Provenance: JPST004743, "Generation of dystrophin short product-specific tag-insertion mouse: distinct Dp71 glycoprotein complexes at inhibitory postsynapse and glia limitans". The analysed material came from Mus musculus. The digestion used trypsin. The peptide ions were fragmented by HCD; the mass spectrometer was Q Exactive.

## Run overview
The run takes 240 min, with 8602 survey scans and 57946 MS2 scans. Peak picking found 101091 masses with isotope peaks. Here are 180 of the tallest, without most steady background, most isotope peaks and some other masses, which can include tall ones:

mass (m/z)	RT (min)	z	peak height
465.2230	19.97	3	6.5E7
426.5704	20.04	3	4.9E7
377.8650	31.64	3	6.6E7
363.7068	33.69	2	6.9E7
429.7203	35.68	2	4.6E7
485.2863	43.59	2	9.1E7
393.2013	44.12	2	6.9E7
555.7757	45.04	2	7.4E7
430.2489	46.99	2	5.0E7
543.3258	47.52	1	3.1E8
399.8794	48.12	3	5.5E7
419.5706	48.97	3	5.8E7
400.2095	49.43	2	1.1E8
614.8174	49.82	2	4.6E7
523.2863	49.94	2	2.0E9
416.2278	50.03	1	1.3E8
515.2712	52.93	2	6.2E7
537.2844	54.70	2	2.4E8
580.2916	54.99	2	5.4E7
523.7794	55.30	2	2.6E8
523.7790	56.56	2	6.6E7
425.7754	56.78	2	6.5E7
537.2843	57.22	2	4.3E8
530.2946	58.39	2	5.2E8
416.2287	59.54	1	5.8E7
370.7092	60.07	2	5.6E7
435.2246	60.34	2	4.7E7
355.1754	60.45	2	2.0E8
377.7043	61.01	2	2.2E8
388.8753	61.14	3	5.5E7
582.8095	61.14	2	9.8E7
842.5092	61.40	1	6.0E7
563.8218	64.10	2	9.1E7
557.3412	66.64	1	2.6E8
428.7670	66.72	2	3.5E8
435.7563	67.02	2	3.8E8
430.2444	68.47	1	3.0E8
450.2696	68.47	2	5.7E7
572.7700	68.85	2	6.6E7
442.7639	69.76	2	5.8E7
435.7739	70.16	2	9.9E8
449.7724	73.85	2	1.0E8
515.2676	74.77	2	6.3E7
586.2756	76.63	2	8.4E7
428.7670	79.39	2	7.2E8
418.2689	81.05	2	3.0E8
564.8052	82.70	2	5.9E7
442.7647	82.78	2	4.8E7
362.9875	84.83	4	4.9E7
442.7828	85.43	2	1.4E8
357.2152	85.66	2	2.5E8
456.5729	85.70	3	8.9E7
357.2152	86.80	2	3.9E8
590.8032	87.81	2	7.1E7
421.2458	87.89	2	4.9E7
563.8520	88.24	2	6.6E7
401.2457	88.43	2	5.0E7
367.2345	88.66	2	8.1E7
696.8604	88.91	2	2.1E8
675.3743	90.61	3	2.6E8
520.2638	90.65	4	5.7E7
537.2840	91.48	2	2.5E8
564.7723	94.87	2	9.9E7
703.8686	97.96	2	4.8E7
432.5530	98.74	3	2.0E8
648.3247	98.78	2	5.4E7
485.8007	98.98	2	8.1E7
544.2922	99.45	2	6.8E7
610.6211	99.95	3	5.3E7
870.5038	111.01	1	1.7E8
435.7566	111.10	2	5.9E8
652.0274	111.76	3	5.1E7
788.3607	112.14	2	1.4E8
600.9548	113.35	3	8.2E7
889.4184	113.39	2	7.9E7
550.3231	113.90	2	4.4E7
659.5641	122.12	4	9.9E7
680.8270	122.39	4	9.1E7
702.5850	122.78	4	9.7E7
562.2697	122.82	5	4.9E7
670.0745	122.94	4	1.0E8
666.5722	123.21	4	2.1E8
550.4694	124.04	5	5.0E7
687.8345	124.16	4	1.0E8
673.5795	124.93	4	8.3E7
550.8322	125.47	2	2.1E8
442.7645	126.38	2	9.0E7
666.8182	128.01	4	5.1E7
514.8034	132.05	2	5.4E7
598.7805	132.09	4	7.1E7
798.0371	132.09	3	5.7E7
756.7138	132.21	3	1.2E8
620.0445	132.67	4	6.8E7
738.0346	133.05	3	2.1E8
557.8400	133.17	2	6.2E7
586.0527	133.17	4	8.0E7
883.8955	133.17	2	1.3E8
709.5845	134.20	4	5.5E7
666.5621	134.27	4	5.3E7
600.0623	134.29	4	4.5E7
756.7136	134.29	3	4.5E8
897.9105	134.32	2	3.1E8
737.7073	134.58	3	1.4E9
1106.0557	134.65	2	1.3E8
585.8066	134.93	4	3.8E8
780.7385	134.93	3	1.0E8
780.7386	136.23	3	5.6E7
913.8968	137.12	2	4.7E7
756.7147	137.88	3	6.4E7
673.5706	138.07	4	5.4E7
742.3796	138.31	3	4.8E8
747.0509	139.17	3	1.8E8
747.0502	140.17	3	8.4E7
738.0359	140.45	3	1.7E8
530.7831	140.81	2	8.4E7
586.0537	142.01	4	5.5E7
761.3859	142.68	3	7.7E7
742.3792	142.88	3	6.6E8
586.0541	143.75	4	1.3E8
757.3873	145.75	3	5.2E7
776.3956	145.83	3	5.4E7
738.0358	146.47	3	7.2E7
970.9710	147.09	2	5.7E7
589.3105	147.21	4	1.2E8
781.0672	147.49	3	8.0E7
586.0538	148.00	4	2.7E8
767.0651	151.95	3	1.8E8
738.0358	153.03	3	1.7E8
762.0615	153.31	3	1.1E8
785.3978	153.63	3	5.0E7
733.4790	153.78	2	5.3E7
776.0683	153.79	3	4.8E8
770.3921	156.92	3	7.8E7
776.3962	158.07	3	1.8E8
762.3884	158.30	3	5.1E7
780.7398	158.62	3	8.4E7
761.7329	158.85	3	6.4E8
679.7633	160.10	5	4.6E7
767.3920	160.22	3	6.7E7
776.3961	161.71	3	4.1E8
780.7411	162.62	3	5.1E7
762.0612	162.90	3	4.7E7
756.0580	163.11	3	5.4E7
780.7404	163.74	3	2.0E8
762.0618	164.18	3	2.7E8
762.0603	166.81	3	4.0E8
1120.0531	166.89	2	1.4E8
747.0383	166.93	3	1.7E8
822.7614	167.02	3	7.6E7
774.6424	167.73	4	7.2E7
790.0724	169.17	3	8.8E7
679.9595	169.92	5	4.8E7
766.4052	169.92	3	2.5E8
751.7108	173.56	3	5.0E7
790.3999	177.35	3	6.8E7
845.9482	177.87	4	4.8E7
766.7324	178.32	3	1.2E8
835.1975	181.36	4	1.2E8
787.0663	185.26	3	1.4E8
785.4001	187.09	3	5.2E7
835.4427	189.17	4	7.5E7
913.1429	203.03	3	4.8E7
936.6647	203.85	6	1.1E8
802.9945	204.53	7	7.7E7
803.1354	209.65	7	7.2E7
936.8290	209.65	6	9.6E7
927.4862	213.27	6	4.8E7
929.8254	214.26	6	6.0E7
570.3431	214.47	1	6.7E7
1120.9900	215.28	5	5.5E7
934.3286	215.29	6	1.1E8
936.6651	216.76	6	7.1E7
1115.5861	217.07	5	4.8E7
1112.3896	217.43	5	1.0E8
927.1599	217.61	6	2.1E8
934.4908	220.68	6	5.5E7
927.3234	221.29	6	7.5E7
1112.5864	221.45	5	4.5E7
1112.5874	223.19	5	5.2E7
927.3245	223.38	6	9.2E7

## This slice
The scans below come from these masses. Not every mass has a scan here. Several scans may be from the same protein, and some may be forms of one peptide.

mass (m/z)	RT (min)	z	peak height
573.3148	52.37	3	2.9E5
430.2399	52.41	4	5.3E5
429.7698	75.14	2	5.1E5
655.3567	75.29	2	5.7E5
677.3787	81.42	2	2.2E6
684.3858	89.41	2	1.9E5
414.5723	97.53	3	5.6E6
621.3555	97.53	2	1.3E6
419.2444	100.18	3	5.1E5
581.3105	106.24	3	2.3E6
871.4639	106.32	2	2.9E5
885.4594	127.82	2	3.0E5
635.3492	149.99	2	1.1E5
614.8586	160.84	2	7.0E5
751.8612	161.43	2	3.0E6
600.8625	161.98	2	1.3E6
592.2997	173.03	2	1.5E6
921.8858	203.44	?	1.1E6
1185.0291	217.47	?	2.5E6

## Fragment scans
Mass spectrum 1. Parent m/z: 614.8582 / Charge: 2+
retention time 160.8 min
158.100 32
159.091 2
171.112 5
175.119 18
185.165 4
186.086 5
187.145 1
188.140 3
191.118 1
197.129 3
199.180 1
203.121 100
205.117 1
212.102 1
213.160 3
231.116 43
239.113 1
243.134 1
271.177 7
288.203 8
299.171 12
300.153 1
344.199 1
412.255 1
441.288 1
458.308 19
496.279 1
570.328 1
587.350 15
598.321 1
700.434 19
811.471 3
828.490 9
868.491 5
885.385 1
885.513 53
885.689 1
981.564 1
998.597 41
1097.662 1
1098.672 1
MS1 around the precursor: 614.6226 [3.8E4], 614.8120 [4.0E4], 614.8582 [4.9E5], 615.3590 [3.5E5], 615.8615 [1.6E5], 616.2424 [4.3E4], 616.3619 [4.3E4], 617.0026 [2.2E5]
Annotated peaks:
175.119 → y1 +R
288.203 → y2 +L
458.308 → y4 +GI
587.350 → y5 +E
700.434 → y6 +L
828.490 → y7 +Q
885.513 → y8 +G
998.597 → y9 +I
1097.662 → y10 +V
231.116 → b2 +MV
344.199 → b3 +I
271.177 → y2-NH3
570.328 → y5-NH3
811.471 → y7-NH3
868.491 → y8-NH3
981.564 → y9-NH3
203.121 → a2
171.112 → internal IG
185.165 → internal VI-CO
186.086 → internal GQ
213.160 → internal VI
243.134 → internal LE
299.171 → internal IGQ
300.153 → internal LEG
412.255 → internal IGQL
1098.672 → y10 13C
Possible identities: {"MVIGQLEGILR": 0.99}

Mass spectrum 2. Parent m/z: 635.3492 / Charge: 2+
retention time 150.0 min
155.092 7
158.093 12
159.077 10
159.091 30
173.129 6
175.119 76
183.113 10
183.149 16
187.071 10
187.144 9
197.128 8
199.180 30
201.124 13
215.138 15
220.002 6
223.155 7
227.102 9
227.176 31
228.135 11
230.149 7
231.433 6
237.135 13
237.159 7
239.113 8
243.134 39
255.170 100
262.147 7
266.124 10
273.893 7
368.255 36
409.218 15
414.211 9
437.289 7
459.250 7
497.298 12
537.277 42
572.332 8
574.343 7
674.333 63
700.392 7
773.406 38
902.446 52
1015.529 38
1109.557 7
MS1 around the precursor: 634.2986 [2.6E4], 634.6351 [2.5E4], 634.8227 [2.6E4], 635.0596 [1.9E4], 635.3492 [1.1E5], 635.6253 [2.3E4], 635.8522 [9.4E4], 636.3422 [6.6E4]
Annotated peaks:
175.119 → y1 +R
262.147 → y2 +S
409.218 → y3 +F
537.277 → y4 +Q
674.333 → y5 +H
773.406 → y6 +V
902.446 → y7 +E
1015.529 → y8 +L
255.170 → b2 +(+27.99)-LI
368.255 → b3 +L
497.298 → b4 +E
158.093 → y1-NH3
237.159 → b2-H2O
227.176 → a2
215.138 → internal LE-CO
237.135 → internal VH
243.134 → internal LE
266.124 → internal HQ
Possible identities: {"(+27.99)-LILEVHQFSR": 0.90}

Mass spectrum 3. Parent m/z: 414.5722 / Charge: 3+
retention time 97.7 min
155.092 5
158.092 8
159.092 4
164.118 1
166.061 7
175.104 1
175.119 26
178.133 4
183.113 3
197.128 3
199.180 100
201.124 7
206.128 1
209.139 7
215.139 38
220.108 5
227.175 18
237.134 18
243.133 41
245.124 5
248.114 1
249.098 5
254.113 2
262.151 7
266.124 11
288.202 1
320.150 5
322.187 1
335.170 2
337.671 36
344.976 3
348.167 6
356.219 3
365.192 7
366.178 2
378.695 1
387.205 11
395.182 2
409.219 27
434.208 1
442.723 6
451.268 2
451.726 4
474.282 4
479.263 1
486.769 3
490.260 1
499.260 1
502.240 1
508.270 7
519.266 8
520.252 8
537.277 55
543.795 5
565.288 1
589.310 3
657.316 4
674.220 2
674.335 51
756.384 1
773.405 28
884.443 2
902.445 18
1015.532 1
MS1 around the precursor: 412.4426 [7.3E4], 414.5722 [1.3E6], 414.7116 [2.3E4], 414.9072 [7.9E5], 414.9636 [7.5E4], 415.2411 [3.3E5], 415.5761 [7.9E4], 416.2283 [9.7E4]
Against scan 2, this peptide measures about 27.99 Da lighter. The peaks in common include scan 2's y1, y2, y3, y4, y5, y6, y7 and y8. Moved by the same mass: that scan's b2 to 227.175.
Annotated peaks:
175.119 → y1 +R
262.151 → y2 +S
409.219 → y3 +F
537.277 → y4 +Q
674.335 → y5 +H
337.671 → y5(2+)
773.405 → y6 +V
387.205 → y6(2+)
902.445 → y7 +E
451.726 → y7(2+)
1015.532 → y8 +L
508.270 → y8(2+)
227.175 → b2 +LI
158.092 → y1-NH3
245.124 → y2-NH3
519.266 → y4-H2O
520.252 → y4-NH3
657.316 → y5-NH3
756.384 → y6-NH3
378.695 → y6-NH3(2+)
884.443 → y7-H2O
442.723 → y7-H2O(2+)
499.260 → y8-H2O(2+)
199.180 → a2
209.139 → internal VH-CO
215.139 → internal LE-CO
237.134 → internal VH
243.133 → internal LE
266.124 → internal HQ
348.167 → internal EVH-H2O
356.219 → internal ILE
365.192 → internal VHQ
366.178 → internal EVH
479.263 → internal LEVH
Possible identities: {"LILEVHQFSR": 0.99}

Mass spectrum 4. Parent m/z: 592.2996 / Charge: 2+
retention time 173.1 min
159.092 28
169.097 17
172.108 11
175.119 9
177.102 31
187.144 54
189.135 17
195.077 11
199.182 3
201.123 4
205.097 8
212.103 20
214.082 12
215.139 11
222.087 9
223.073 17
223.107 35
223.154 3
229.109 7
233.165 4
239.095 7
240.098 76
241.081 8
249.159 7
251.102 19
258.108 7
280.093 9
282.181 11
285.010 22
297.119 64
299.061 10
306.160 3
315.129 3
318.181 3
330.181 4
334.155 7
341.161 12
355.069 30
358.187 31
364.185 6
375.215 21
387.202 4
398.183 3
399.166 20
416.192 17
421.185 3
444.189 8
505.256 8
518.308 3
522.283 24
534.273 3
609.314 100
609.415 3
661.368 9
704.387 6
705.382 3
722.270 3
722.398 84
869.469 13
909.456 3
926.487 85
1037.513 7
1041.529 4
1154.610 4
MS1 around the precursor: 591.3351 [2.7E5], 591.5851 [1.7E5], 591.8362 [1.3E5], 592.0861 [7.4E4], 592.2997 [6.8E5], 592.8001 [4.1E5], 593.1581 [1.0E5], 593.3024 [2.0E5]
Annotated peaks:
189.135 → y1 +R(+14.02)
375.215 → y2 +W
522.283 → y3 +F
609.314 → y4 +S
722.398 → y5 +L
869.469 → y6 +F
926.487 → y7 +G
258.108 → b2 +EQ
315.129 → b3 +G
172.108 → y1-NH3
358.187 → y2-NH3
505.256 → y3-NH3
704.387 → y5-H2O
909.456 → y7-NH3
1037.513 → y8-NH3
240.098 → b2-H2O
241.081 → b2-NH3
297.119 → b3-H2O
444.189 → b4-H2O
177.102 → internal GF-CO
201.123 → internal LS
205.097 → internal GF
306.160 → internal FW-CO
318.181 → internal GFL
334.155 → internal FW
421.185 → internal SFW
534.273 → internal LSFW
159.092 → imm. W
Possible identities: {"EQGFLSFWR(+14.02)": 0.90}

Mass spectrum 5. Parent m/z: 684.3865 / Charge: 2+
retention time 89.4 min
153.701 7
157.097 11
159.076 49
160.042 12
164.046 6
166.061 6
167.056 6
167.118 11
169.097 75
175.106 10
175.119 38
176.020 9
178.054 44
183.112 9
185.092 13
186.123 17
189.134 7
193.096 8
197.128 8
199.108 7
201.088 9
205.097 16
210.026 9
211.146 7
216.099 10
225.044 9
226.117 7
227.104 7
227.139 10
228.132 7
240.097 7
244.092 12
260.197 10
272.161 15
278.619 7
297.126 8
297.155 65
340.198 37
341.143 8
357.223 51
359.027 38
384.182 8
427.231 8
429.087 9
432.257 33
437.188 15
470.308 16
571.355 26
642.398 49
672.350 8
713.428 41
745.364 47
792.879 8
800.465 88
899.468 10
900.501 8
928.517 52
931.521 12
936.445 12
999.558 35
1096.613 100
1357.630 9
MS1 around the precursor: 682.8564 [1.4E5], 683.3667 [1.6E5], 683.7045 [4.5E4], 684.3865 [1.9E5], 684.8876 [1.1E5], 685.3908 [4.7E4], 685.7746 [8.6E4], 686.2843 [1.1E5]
Annotated peaks:
189.134 → y1 +R(+14.02)
357.223 → y3 +PA
470.308 → y4 +L
571.355 → y5 +T
642.398 → y6 +A
713.428 → y7 +A
800.465 → y8 +S
928.517 → y9 +Q
999.558 → y10 +A
1096.613 → y11 +P
159.076 → b2 +SA
272.161 → b3 +L
340.198 → y3-NH3
169.097 → internal PA
216.099 → internal QS
297.155 → internal PAQ
Possible identities: {"SALPAQSAATLPAR(+14.02)": 0.80, "something unlisted": 0.20}

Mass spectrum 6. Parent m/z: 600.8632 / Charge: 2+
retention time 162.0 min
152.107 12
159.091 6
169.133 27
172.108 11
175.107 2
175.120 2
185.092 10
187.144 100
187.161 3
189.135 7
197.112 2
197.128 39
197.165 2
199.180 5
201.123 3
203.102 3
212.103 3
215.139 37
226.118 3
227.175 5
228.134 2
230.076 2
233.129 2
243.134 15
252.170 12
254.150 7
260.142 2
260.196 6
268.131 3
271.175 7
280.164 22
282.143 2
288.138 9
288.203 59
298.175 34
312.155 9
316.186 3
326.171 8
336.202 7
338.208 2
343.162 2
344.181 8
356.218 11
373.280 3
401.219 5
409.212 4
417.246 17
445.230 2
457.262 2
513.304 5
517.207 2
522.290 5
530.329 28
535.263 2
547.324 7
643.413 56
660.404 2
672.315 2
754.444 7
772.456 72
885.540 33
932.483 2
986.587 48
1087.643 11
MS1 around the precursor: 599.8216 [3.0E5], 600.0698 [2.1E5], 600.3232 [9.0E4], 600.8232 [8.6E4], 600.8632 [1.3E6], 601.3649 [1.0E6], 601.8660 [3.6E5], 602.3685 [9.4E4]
Annotated peaks:
189.135 → y1 +R(+14.02)
288.203 → y2 +V
417.246 → y3 +E
530.329 → y4 +L
643.413 → y5 +L
772.456 → y6 +E
885.540 → y7 +L
986.587 → y8 +T
1087.643 → y9 +T
215.139 → b2 +LT
316.186 → b3 +T
172.108 → y1-NH3
271.175 → y2-NH3
513.304 → y4-NH3
754.444 → y6-H2O
197.128 → b2-H2O
298.175 → b3-H2O
187.144 → a2
175.107 → internal TT-CO
185.092 → internal TT-H2O
199.180 → internal LL-CO
203.102 → internal TT
227.175 → internal LL
243.134 → internal LE
326.171 → internal TLE-H2O
338.208 → internal LEL-H2O
344.181 → internal TLE
356.218 → internal LEL
445.230 → internal TTLE
457.262 → internal TLEL
Possible identities: {"LTTLELLEVR(+14.02)": 0.90}

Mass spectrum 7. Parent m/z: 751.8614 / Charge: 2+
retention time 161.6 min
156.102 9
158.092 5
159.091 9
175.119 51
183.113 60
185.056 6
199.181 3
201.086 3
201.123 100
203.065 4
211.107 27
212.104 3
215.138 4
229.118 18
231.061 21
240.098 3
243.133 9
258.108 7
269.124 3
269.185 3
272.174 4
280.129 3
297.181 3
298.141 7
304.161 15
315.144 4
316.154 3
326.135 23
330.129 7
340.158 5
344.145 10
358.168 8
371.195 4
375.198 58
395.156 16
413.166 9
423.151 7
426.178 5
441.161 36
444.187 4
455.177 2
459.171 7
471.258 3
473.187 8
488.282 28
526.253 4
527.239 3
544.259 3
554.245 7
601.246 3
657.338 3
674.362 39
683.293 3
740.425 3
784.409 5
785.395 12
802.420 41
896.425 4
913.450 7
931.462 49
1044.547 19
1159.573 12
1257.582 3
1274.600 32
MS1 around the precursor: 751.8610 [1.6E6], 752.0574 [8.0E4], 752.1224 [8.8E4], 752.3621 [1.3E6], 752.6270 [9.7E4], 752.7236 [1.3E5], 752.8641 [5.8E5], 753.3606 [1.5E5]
Annotated peaks:
175.119 → y1 +R
304.161 → y2 +E
375.198 → y3 +A
488.282 → y4 +I
674.362 → y5 +W
802.420 → y6 +Q
931.462 → y7 +E
1044.547 → y8 +L
1159.573 → y9 +D
1274.600 → y10 +D
229.118 → b2 +EV
344.145 → b3 +D
459.171 → b4 +D
158.092 → y1-NH3
358.168 → y3-NH3
471.258 → y4-NH3
657.338 → y5-NH3
784.409 → y6-H2O
785.395 → y6-NH3
913.450 → y7-H2O
1257.582 → y10-NH3
211.107 → b2-H2O
326.135 → b3-H2O
441.161 → b4-H2O
554.245 → b5-H2O
683.293 → b6-H2O
201.123 → a2
316.154 → a3
201.086 → internal AE
203.065 → internal DD-CO
215.138 → internal LE-CO
231.061 → internal DD
240.098 → internal EQ-H2O
243.133 → internal LE
258.108 → internal EQ
315.144 → internal QW
330.129 → internal VDD
371.195 → internal LEQ
426.178 → internal EQW-H2O
444.187 → internal EQW
473.187 → internal DDLE
159.091 → imm. W
Possible identities: {"EVDDLEQWIAER": 0.99}

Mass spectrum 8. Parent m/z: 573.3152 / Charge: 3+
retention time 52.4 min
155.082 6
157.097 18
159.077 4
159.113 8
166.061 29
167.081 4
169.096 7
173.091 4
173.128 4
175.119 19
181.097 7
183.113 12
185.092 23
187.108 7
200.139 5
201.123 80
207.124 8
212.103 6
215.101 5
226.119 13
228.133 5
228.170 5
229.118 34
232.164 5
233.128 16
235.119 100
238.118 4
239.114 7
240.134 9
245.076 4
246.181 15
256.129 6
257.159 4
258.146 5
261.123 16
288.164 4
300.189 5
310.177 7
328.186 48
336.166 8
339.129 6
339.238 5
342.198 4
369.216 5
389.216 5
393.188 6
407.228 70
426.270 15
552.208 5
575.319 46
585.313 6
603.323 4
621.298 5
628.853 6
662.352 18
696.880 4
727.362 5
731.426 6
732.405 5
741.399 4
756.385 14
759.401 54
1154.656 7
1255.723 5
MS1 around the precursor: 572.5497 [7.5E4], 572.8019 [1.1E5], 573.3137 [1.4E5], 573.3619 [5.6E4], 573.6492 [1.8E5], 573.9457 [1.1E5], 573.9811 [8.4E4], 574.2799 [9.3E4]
Annotated peaks:
310.177 → y2 +YK
407.228 → y3 +P
575.319 → y5 +PA
288.164 → y5(2+)
662.352 → y6 +S
759.401 → y7 +P
1154.656 → y11
696.880 → y13(2+) +HT
229.118 → b2 +VE
621.298 → b6
389.216 → y3-H2O
741.399 → y7-H2O
201.123 → a2
238.118 → internal TGP-H2O
256.129 → internal TGP
336.166 → internal PHT
339.238 → internal PLK
369.216 → internal TGPL
393.188 → internal PHTG
426.270 → internal LKPS
603.323 → internal PHTGPL
Possible identities: {"VEPHTGPLKPSPAPYK": 0.99}

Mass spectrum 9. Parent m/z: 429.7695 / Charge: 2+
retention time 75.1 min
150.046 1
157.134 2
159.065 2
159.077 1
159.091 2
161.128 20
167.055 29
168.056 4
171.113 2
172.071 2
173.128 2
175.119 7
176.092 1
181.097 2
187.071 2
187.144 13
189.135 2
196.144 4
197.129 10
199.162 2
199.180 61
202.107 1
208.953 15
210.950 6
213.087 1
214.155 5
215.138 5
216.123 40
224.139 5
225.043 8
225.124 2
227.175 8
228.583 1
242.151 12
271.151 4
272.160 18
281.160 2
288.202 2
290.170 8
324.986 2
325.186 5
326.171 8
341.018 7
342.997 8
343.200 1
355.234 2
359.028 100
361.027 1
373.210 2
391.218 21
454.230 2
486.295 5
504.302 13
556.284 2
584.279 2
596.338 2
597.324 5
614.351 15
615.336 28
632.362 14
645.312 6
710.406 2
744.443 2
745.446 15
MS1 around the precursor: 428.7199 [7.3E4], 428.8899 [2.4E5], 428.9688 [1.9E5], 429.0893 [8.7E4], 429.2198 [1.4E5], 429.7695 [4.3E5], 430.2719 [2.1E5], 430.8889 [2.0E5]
Annotated peaks:
161.128 → y1 +K(+14.02)
290.170 → y2 +E
391.218 → y3 +T
504.302 → y4 +L
632.362 → y5 +Q
745.446 → y6 +L
227.175 → b2 +LL
355.234 → b3 +Q
272.160 → y2-H2O
373.210 → y3-H2O
486.295 → y4-H2O
614.351 → y5-H2O
615.336 → y5-NH3
199.180 → a2
325.186 → internal QLT-H2O
343.200 → internal QLT
Possible identities: {"LLQLTEK(+14.02)": 0.55, "LLQLTE(+14.02)K": 0.35}

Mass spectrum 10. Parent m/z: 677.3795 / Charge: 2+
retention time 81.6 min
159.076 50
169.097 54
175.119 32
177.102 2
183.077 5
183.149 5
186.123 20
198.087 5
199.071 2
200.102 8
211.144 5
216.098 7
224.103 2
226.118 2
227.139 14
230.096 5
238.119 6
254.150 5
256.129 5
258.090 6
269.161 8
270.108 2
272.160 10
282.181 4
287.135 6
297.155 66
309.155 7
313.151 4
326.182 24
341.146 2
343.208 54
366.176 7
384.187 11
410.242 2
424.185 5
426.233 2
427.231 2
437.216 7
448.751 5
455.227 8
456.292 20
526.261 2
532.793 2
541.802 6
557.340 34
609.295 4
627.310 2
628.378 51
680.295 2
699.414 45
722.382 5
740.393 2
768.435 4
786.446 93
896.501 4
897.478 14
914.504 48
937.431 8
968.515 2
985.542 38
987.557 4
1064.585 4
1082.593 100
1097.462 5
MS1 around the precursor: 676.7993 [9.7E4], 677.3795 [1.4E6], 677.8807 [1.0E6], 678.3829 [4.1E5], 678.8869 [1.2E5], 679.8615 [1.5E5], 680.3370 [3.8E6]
Annotated peaks:
175.119 → y1 +R
343.208 → y3 +PA
456.292 → y4 +L
557.340 → y5 +T
628.378 → y6 +A
699.414 → y7 +A
786.446 → y8 +S
914.504 → y9 +Q
985.542 → y10 +A
1082.593 → y11 +P
541.802 → y11(2+)
159.076 → b2 +SA
272.160 → b3 +L
326.182 → y3-NH3
768.435 → y8-H2O
896.501 → y9-H2O
897.478 → y9-NH3
448.751 → y9-H2O(2+)
968.515 → y10-NH3
1064.585 → y11-H2O
532.793 → y11-H2O(2+)
254.150 → b3-H2O
169.097 → internal PA
183.149 → internal LP-CO
198.087 → internal QS-H2O
200.102 → internal AQ
211.144 → internal LP
216.098 → internal QS
282.181 → internal ALP
287.135 → internal AQS
297.155 → internal PAQ
384.187 → internal PAQS
410.242 → internal LPAQ
455.227 → internal PAQSA
526.261 → internal PAQSAA
Possible identities: {"SALPAQSAATLPAR": 0.99}

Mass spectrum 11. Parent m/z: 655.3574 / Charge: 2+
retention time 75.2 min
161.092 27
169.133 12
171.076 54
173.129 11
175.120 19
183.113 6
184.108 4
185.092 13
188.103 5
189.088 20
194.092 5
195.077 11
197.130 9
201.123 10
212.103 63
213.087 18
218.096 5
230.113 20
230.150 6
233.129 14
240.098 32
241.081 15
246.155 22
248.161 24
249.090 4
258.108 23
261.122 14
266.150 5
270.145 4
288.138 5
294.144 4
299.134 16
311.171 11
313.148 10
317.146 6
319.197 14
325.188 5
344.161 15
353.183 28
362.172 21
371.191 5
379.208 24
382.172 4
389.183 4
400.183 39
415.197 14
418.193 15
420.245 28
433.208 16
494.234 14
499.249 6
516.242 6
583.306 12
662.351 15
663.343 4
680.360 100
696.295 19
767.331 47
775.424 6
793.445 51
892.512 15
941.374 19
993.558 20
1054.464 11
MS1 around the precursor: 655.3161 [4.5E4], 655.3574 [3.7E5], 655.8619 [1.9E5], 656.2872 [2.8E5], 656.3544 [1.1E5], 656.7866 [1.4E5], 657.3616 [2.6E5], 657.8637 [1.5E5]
Annotated peaks:
248.161 → y2 +TK
319.197 → y3 +A
420.245 → y4 +T
583.306 → y5 +Y
680.360 → y6 +P
793.445 → y7 +L
892.512 → y8 +V
993.558 → y9 +T
189.088 → b2 +ST
317.146 → b3 +Q
418.193 → b4 +T
230.150 → y2-H2O
662.351 → y6-H2O
171.076 → b2-H2O
299.134 → b3-H2O
400.183 → b4-H2O
499.249 → b5-H2O
161.092 → a2
173.129 → internal TV-CO
183.113 → internal TV-H2O
201.123 → internal TV
212.103 → internal TQ-H2O
230.113 → internal TQ
233.129 → internal PY-CO
261.122 → internal PY
344.161 → internal PYT-H2O
362.172 → internal PYT
433.208 → internal PYTA
Possible identities: {"STQTVLPYTATK": 0.99}

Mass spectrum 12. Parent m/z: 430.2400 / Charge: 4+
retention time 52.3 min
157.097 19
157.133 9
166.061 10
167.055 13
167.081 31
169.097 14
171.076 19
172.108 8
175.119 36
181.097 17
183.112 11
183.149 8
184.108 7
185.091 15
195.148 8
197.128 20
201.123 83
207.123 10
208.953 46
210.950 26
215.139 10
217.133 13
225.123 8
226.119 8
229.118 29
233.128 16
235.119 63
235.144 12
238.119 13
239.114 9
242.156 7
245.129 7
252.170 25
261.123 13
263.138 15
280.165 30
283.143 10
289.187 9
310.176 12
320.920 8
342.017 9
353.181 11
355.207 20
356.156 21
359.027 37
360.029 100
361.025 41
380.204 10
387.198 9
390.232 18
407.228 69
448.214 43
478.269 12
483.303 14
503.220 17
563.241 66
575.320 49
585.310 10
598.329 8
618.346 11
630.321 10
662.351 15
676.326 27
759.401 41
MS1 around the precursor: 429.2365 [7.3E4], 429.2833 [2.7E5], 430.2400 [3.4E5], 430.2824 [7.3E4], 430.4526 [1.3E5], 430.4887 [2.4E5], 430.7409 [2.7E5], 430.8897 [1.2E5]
Same neutral mass as scan 8, in a different charge state and at about the same time. Recurring here: that scan's b2, y2, y3, y5, y6 and y7.
Annotated peaks:
310.176 → y2 +YK
407.228 → y3 +P
478.269 → y4 +A
575.320 → y5 +P
662.351 → y6 +S
759.401 → y7 +P
380.204 → y7(2+)
229.118 → b2 +VE
201.123 → a2
353.181 → internal PSPA
Possible identities: {"VEPHTGPLKPSPAPYK": 0.90}

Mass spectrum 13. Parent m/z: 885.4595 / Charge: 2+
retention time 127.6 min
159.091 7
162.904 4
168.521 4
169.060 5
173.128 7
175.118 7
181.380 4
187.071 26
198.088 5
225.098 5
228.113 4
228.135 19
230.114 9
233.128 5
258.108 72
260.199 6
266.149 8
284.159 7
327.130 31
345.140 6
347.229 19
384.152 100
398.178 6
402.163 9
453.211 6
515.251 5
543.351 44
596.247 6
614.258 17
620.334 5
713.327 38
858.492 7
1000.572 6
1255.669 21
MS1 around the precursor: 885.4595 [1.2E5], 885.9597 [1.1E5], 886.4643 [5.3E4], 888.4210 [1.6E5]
Annotated peaks:
260.199 → y2 +LK
347.229 → y3 +S
543.351 → y5 +PV
858.492 → y8 +SEV
1255.669 → y11 +PYH
187.071 → b2 +(+27.99)-SA
258.108 → b3 +A
345.140 → b4 +S
402.163 → b5 +G
515.251 → b6 +I
169.060 → b2-H2O
327.130 → b4-H2O
384.152 → b5-H2O
230.114 → a3
225.098 → internal HS
266.149 → internal PVS-H2O
284.159 → internal PVS
453.211 → internal HSEV
614.258 → internal PYHSE
713.327 → internal PYHSEV
Possible identities: {"(+27.99)-SAASGIPYHSEVPVSLK": 0.85, "something unlisted": 0.15}

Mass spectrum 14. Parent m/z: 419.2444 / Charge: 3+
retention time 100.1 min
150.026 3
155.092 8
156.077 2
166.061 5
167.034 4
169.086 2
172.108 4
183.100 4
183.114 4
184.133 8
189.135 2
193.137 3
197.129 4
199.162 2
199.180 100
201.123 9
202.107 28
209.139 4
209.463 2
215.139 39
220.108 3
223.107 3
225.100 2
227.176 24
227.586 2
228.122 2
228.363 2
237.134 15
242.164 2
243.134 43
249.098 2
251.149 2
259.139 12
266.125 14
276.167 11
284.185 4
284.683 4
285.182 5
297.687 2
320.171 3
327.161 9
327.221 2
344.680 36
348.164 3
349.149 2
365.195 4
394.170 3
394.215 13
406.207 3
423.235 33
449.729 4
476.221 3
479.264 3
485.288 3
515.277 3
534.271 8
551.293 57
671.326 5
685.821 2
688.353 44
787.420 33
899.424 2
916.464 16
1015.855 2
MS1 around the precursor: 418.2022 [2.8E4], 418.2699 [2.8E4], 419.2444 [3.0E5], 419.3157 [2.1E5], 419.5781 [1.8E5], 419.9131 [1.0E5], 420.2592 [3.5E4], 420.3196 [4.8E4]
Relative to scan 3, the neutral mass is about 14.02 Da heavier. Shared peaks include scan 3's b2. Moved by the same mass: that scan's y1 to 189.135, y2 to 276.167, y3 to 423.235, y4 to 551.293, y5 to 688.353.
Annotated peaks:
189.135 → y1 +R(+14.02)
276.167 → y2 +S
423.235 → y3 +F
551.293 → y4 +Q
688.353 → y5 +H
344.680 → y5(2+)
787.420 → y6 +V
394.215 → y6(2+)
916.464 → y7 +E
515.277 → y8(2+) +L
227.176 → b2 +LI
172.108 → y1-NH3
259.139 → y2-NH3
406.207 → y3-NH3
534.271 → y4-NH3
671.326 → y5-NH3
449.729 → y7-H2O(2+)
199.180 → a2
209.139 → internal VH-CO
215.139 → internal LE-CO
237.134 → internal VH
243.134 → internal LE
266.125 → internal HQ
365.195 → internal VHQ
479.264 → internal LEVH
Possible identities: {"LILEVHQFSR(+14.02)": 0.90}

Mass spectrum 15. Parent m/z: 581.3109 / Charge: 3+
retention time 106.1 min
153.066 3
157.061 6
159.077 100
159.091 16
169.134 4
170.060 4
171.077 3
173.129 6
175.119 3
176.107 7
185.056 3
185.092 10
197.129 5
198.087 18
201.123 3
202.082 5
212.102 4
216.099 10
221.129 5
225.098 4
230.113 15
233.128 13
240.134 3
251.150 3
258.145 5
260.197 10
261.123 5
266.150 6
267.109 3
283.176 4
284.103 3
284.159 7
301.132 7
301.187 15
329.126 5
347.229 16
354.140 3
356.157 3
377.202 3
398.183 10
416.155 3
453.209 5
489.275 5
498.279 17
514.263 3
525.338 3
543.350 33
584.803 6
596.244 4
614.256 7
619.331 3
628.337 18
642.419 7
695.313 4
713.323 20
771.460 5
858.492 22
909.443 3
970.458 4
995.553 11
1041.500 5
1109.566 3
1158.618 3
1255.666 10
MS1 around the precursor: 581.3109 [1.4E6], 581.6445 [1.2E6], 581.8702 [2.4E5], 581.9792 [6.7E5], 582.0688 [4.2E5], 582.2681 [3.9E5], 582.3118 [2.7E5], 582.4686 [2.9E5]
Against scan 13, this peptide measures about 27.99 Da lighter. Shared peaks include scan 13's y2, y3, y5, y8 and y11. Moved by the same mass: scan 13's b2 to 159.077, b3 to 230.113.
Annotated peaks:
260.197 → y2 +LK
347.229 → y3 +S
543.350 → y5 +PV
642.419 → y6 +V
771.460 → y7 +E
858.492 → y8 +S
995.553 → y9 +H
498.279 → y9(2+)
1158.618 → y10 +Y
1255.666 → y11 +P
628.337 → y11(2+)
159.077 → b2 +SA
230.113 → b3 +A
525.338 → y5-H2O
489.275 → y9-H2O(2+)
619.331 → y11-H2O(2+)
212.102 → b3-H2O
356.157 → b5-H2O
169.134 → internal VP-CO
173.129 → internal SL-CO
197.129 → internal VP
198.087 → internal ASG-H2O
201.123 → internal SL
216.099 → internal ASG
225.098 → internal HS
233.128 → internal PY-CO
240.134 → internal SGI-H2O
258.145 → internal SGI
261.123 → internal PY
266.150 → internal PVS-H2O
284.159 → internal PVS
301.132 → internal YH
354.140 → internal HSE
398.183 → internal PYH
453.209 → internal HSEV
614.256 → internal PYHSE
713.323 → internal PYHSEV
Possible identities: {"SAASGIPYHSEVPVSLK": 0.99}

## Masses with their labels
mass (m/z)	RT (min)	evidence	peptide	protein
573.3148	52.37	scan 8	VEPHTGPLKPSPAPYK	Insyn1
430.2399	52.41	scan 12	VEPHTGPLKPSPAPYK	Insyn1
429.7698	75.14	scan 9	LLQLTEK(+14.02) (site uncertain)	Sptbn1
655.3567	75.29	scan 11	STQTVLPYTATK	Insyn1
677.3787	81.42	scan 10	SALPAQSAATLPAR	Sptbn1
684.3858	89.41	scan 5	SALPAQSAATLPAR(+14.02) (uncertain)	Sptbn1, if the peptide is right
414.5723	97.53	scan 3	LILEVHQFSR	Sptbn1
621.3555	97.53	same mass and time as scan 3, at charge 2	LILEVHQFSR	Sptbn1
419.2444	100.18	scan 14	LILEVHQFSR(+14.02)	Sptbn1
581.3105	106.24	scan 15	SAASGIPYHSEVPVSLK	Sptbn1
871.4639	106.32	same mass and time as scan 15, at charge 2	SAASGIPYHSEVPVSLK	Sptbn1
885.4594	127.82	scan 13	(+27.99)-SAASGIPYHSEVPVSLK	Sptbn1
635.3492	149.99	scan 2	(+27.99)-LILEVHQFSR	Sptbn1
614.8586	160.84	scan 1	MVIGQLEGILR	Insyn1
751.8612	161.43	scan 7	EVDDLEQWIAER	Sptbn1
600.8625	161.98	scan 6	LTTLELLEVR(+14.02)	Sptbn1
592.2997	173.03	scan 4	EQGFLSFWR(+14.02)	Slc25a4
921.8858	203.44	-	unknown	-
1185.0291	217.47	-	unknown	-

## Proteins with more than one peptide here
- Scans 1, 8, 11 and 12: 3 peptides of Inhibitory synaptic factor 1 (Insyn1, Q8CD60). These scans cover residues 31-41, 223-238 and 274-285 of its 292 residues.
- Scans 2, 3, 6, 7, 9, 10, 13, 14 and 15: 6 peptides of Spectrin beta chain, non-erythrocytic 1 (Sptbn1, Q62261). These scans cover residues 1706-1717, 1992-1998, 2015-2024, 2079-2088, 2177-2190 and 2241-2257 of its 2363 residues. Scan 5 may belong here too.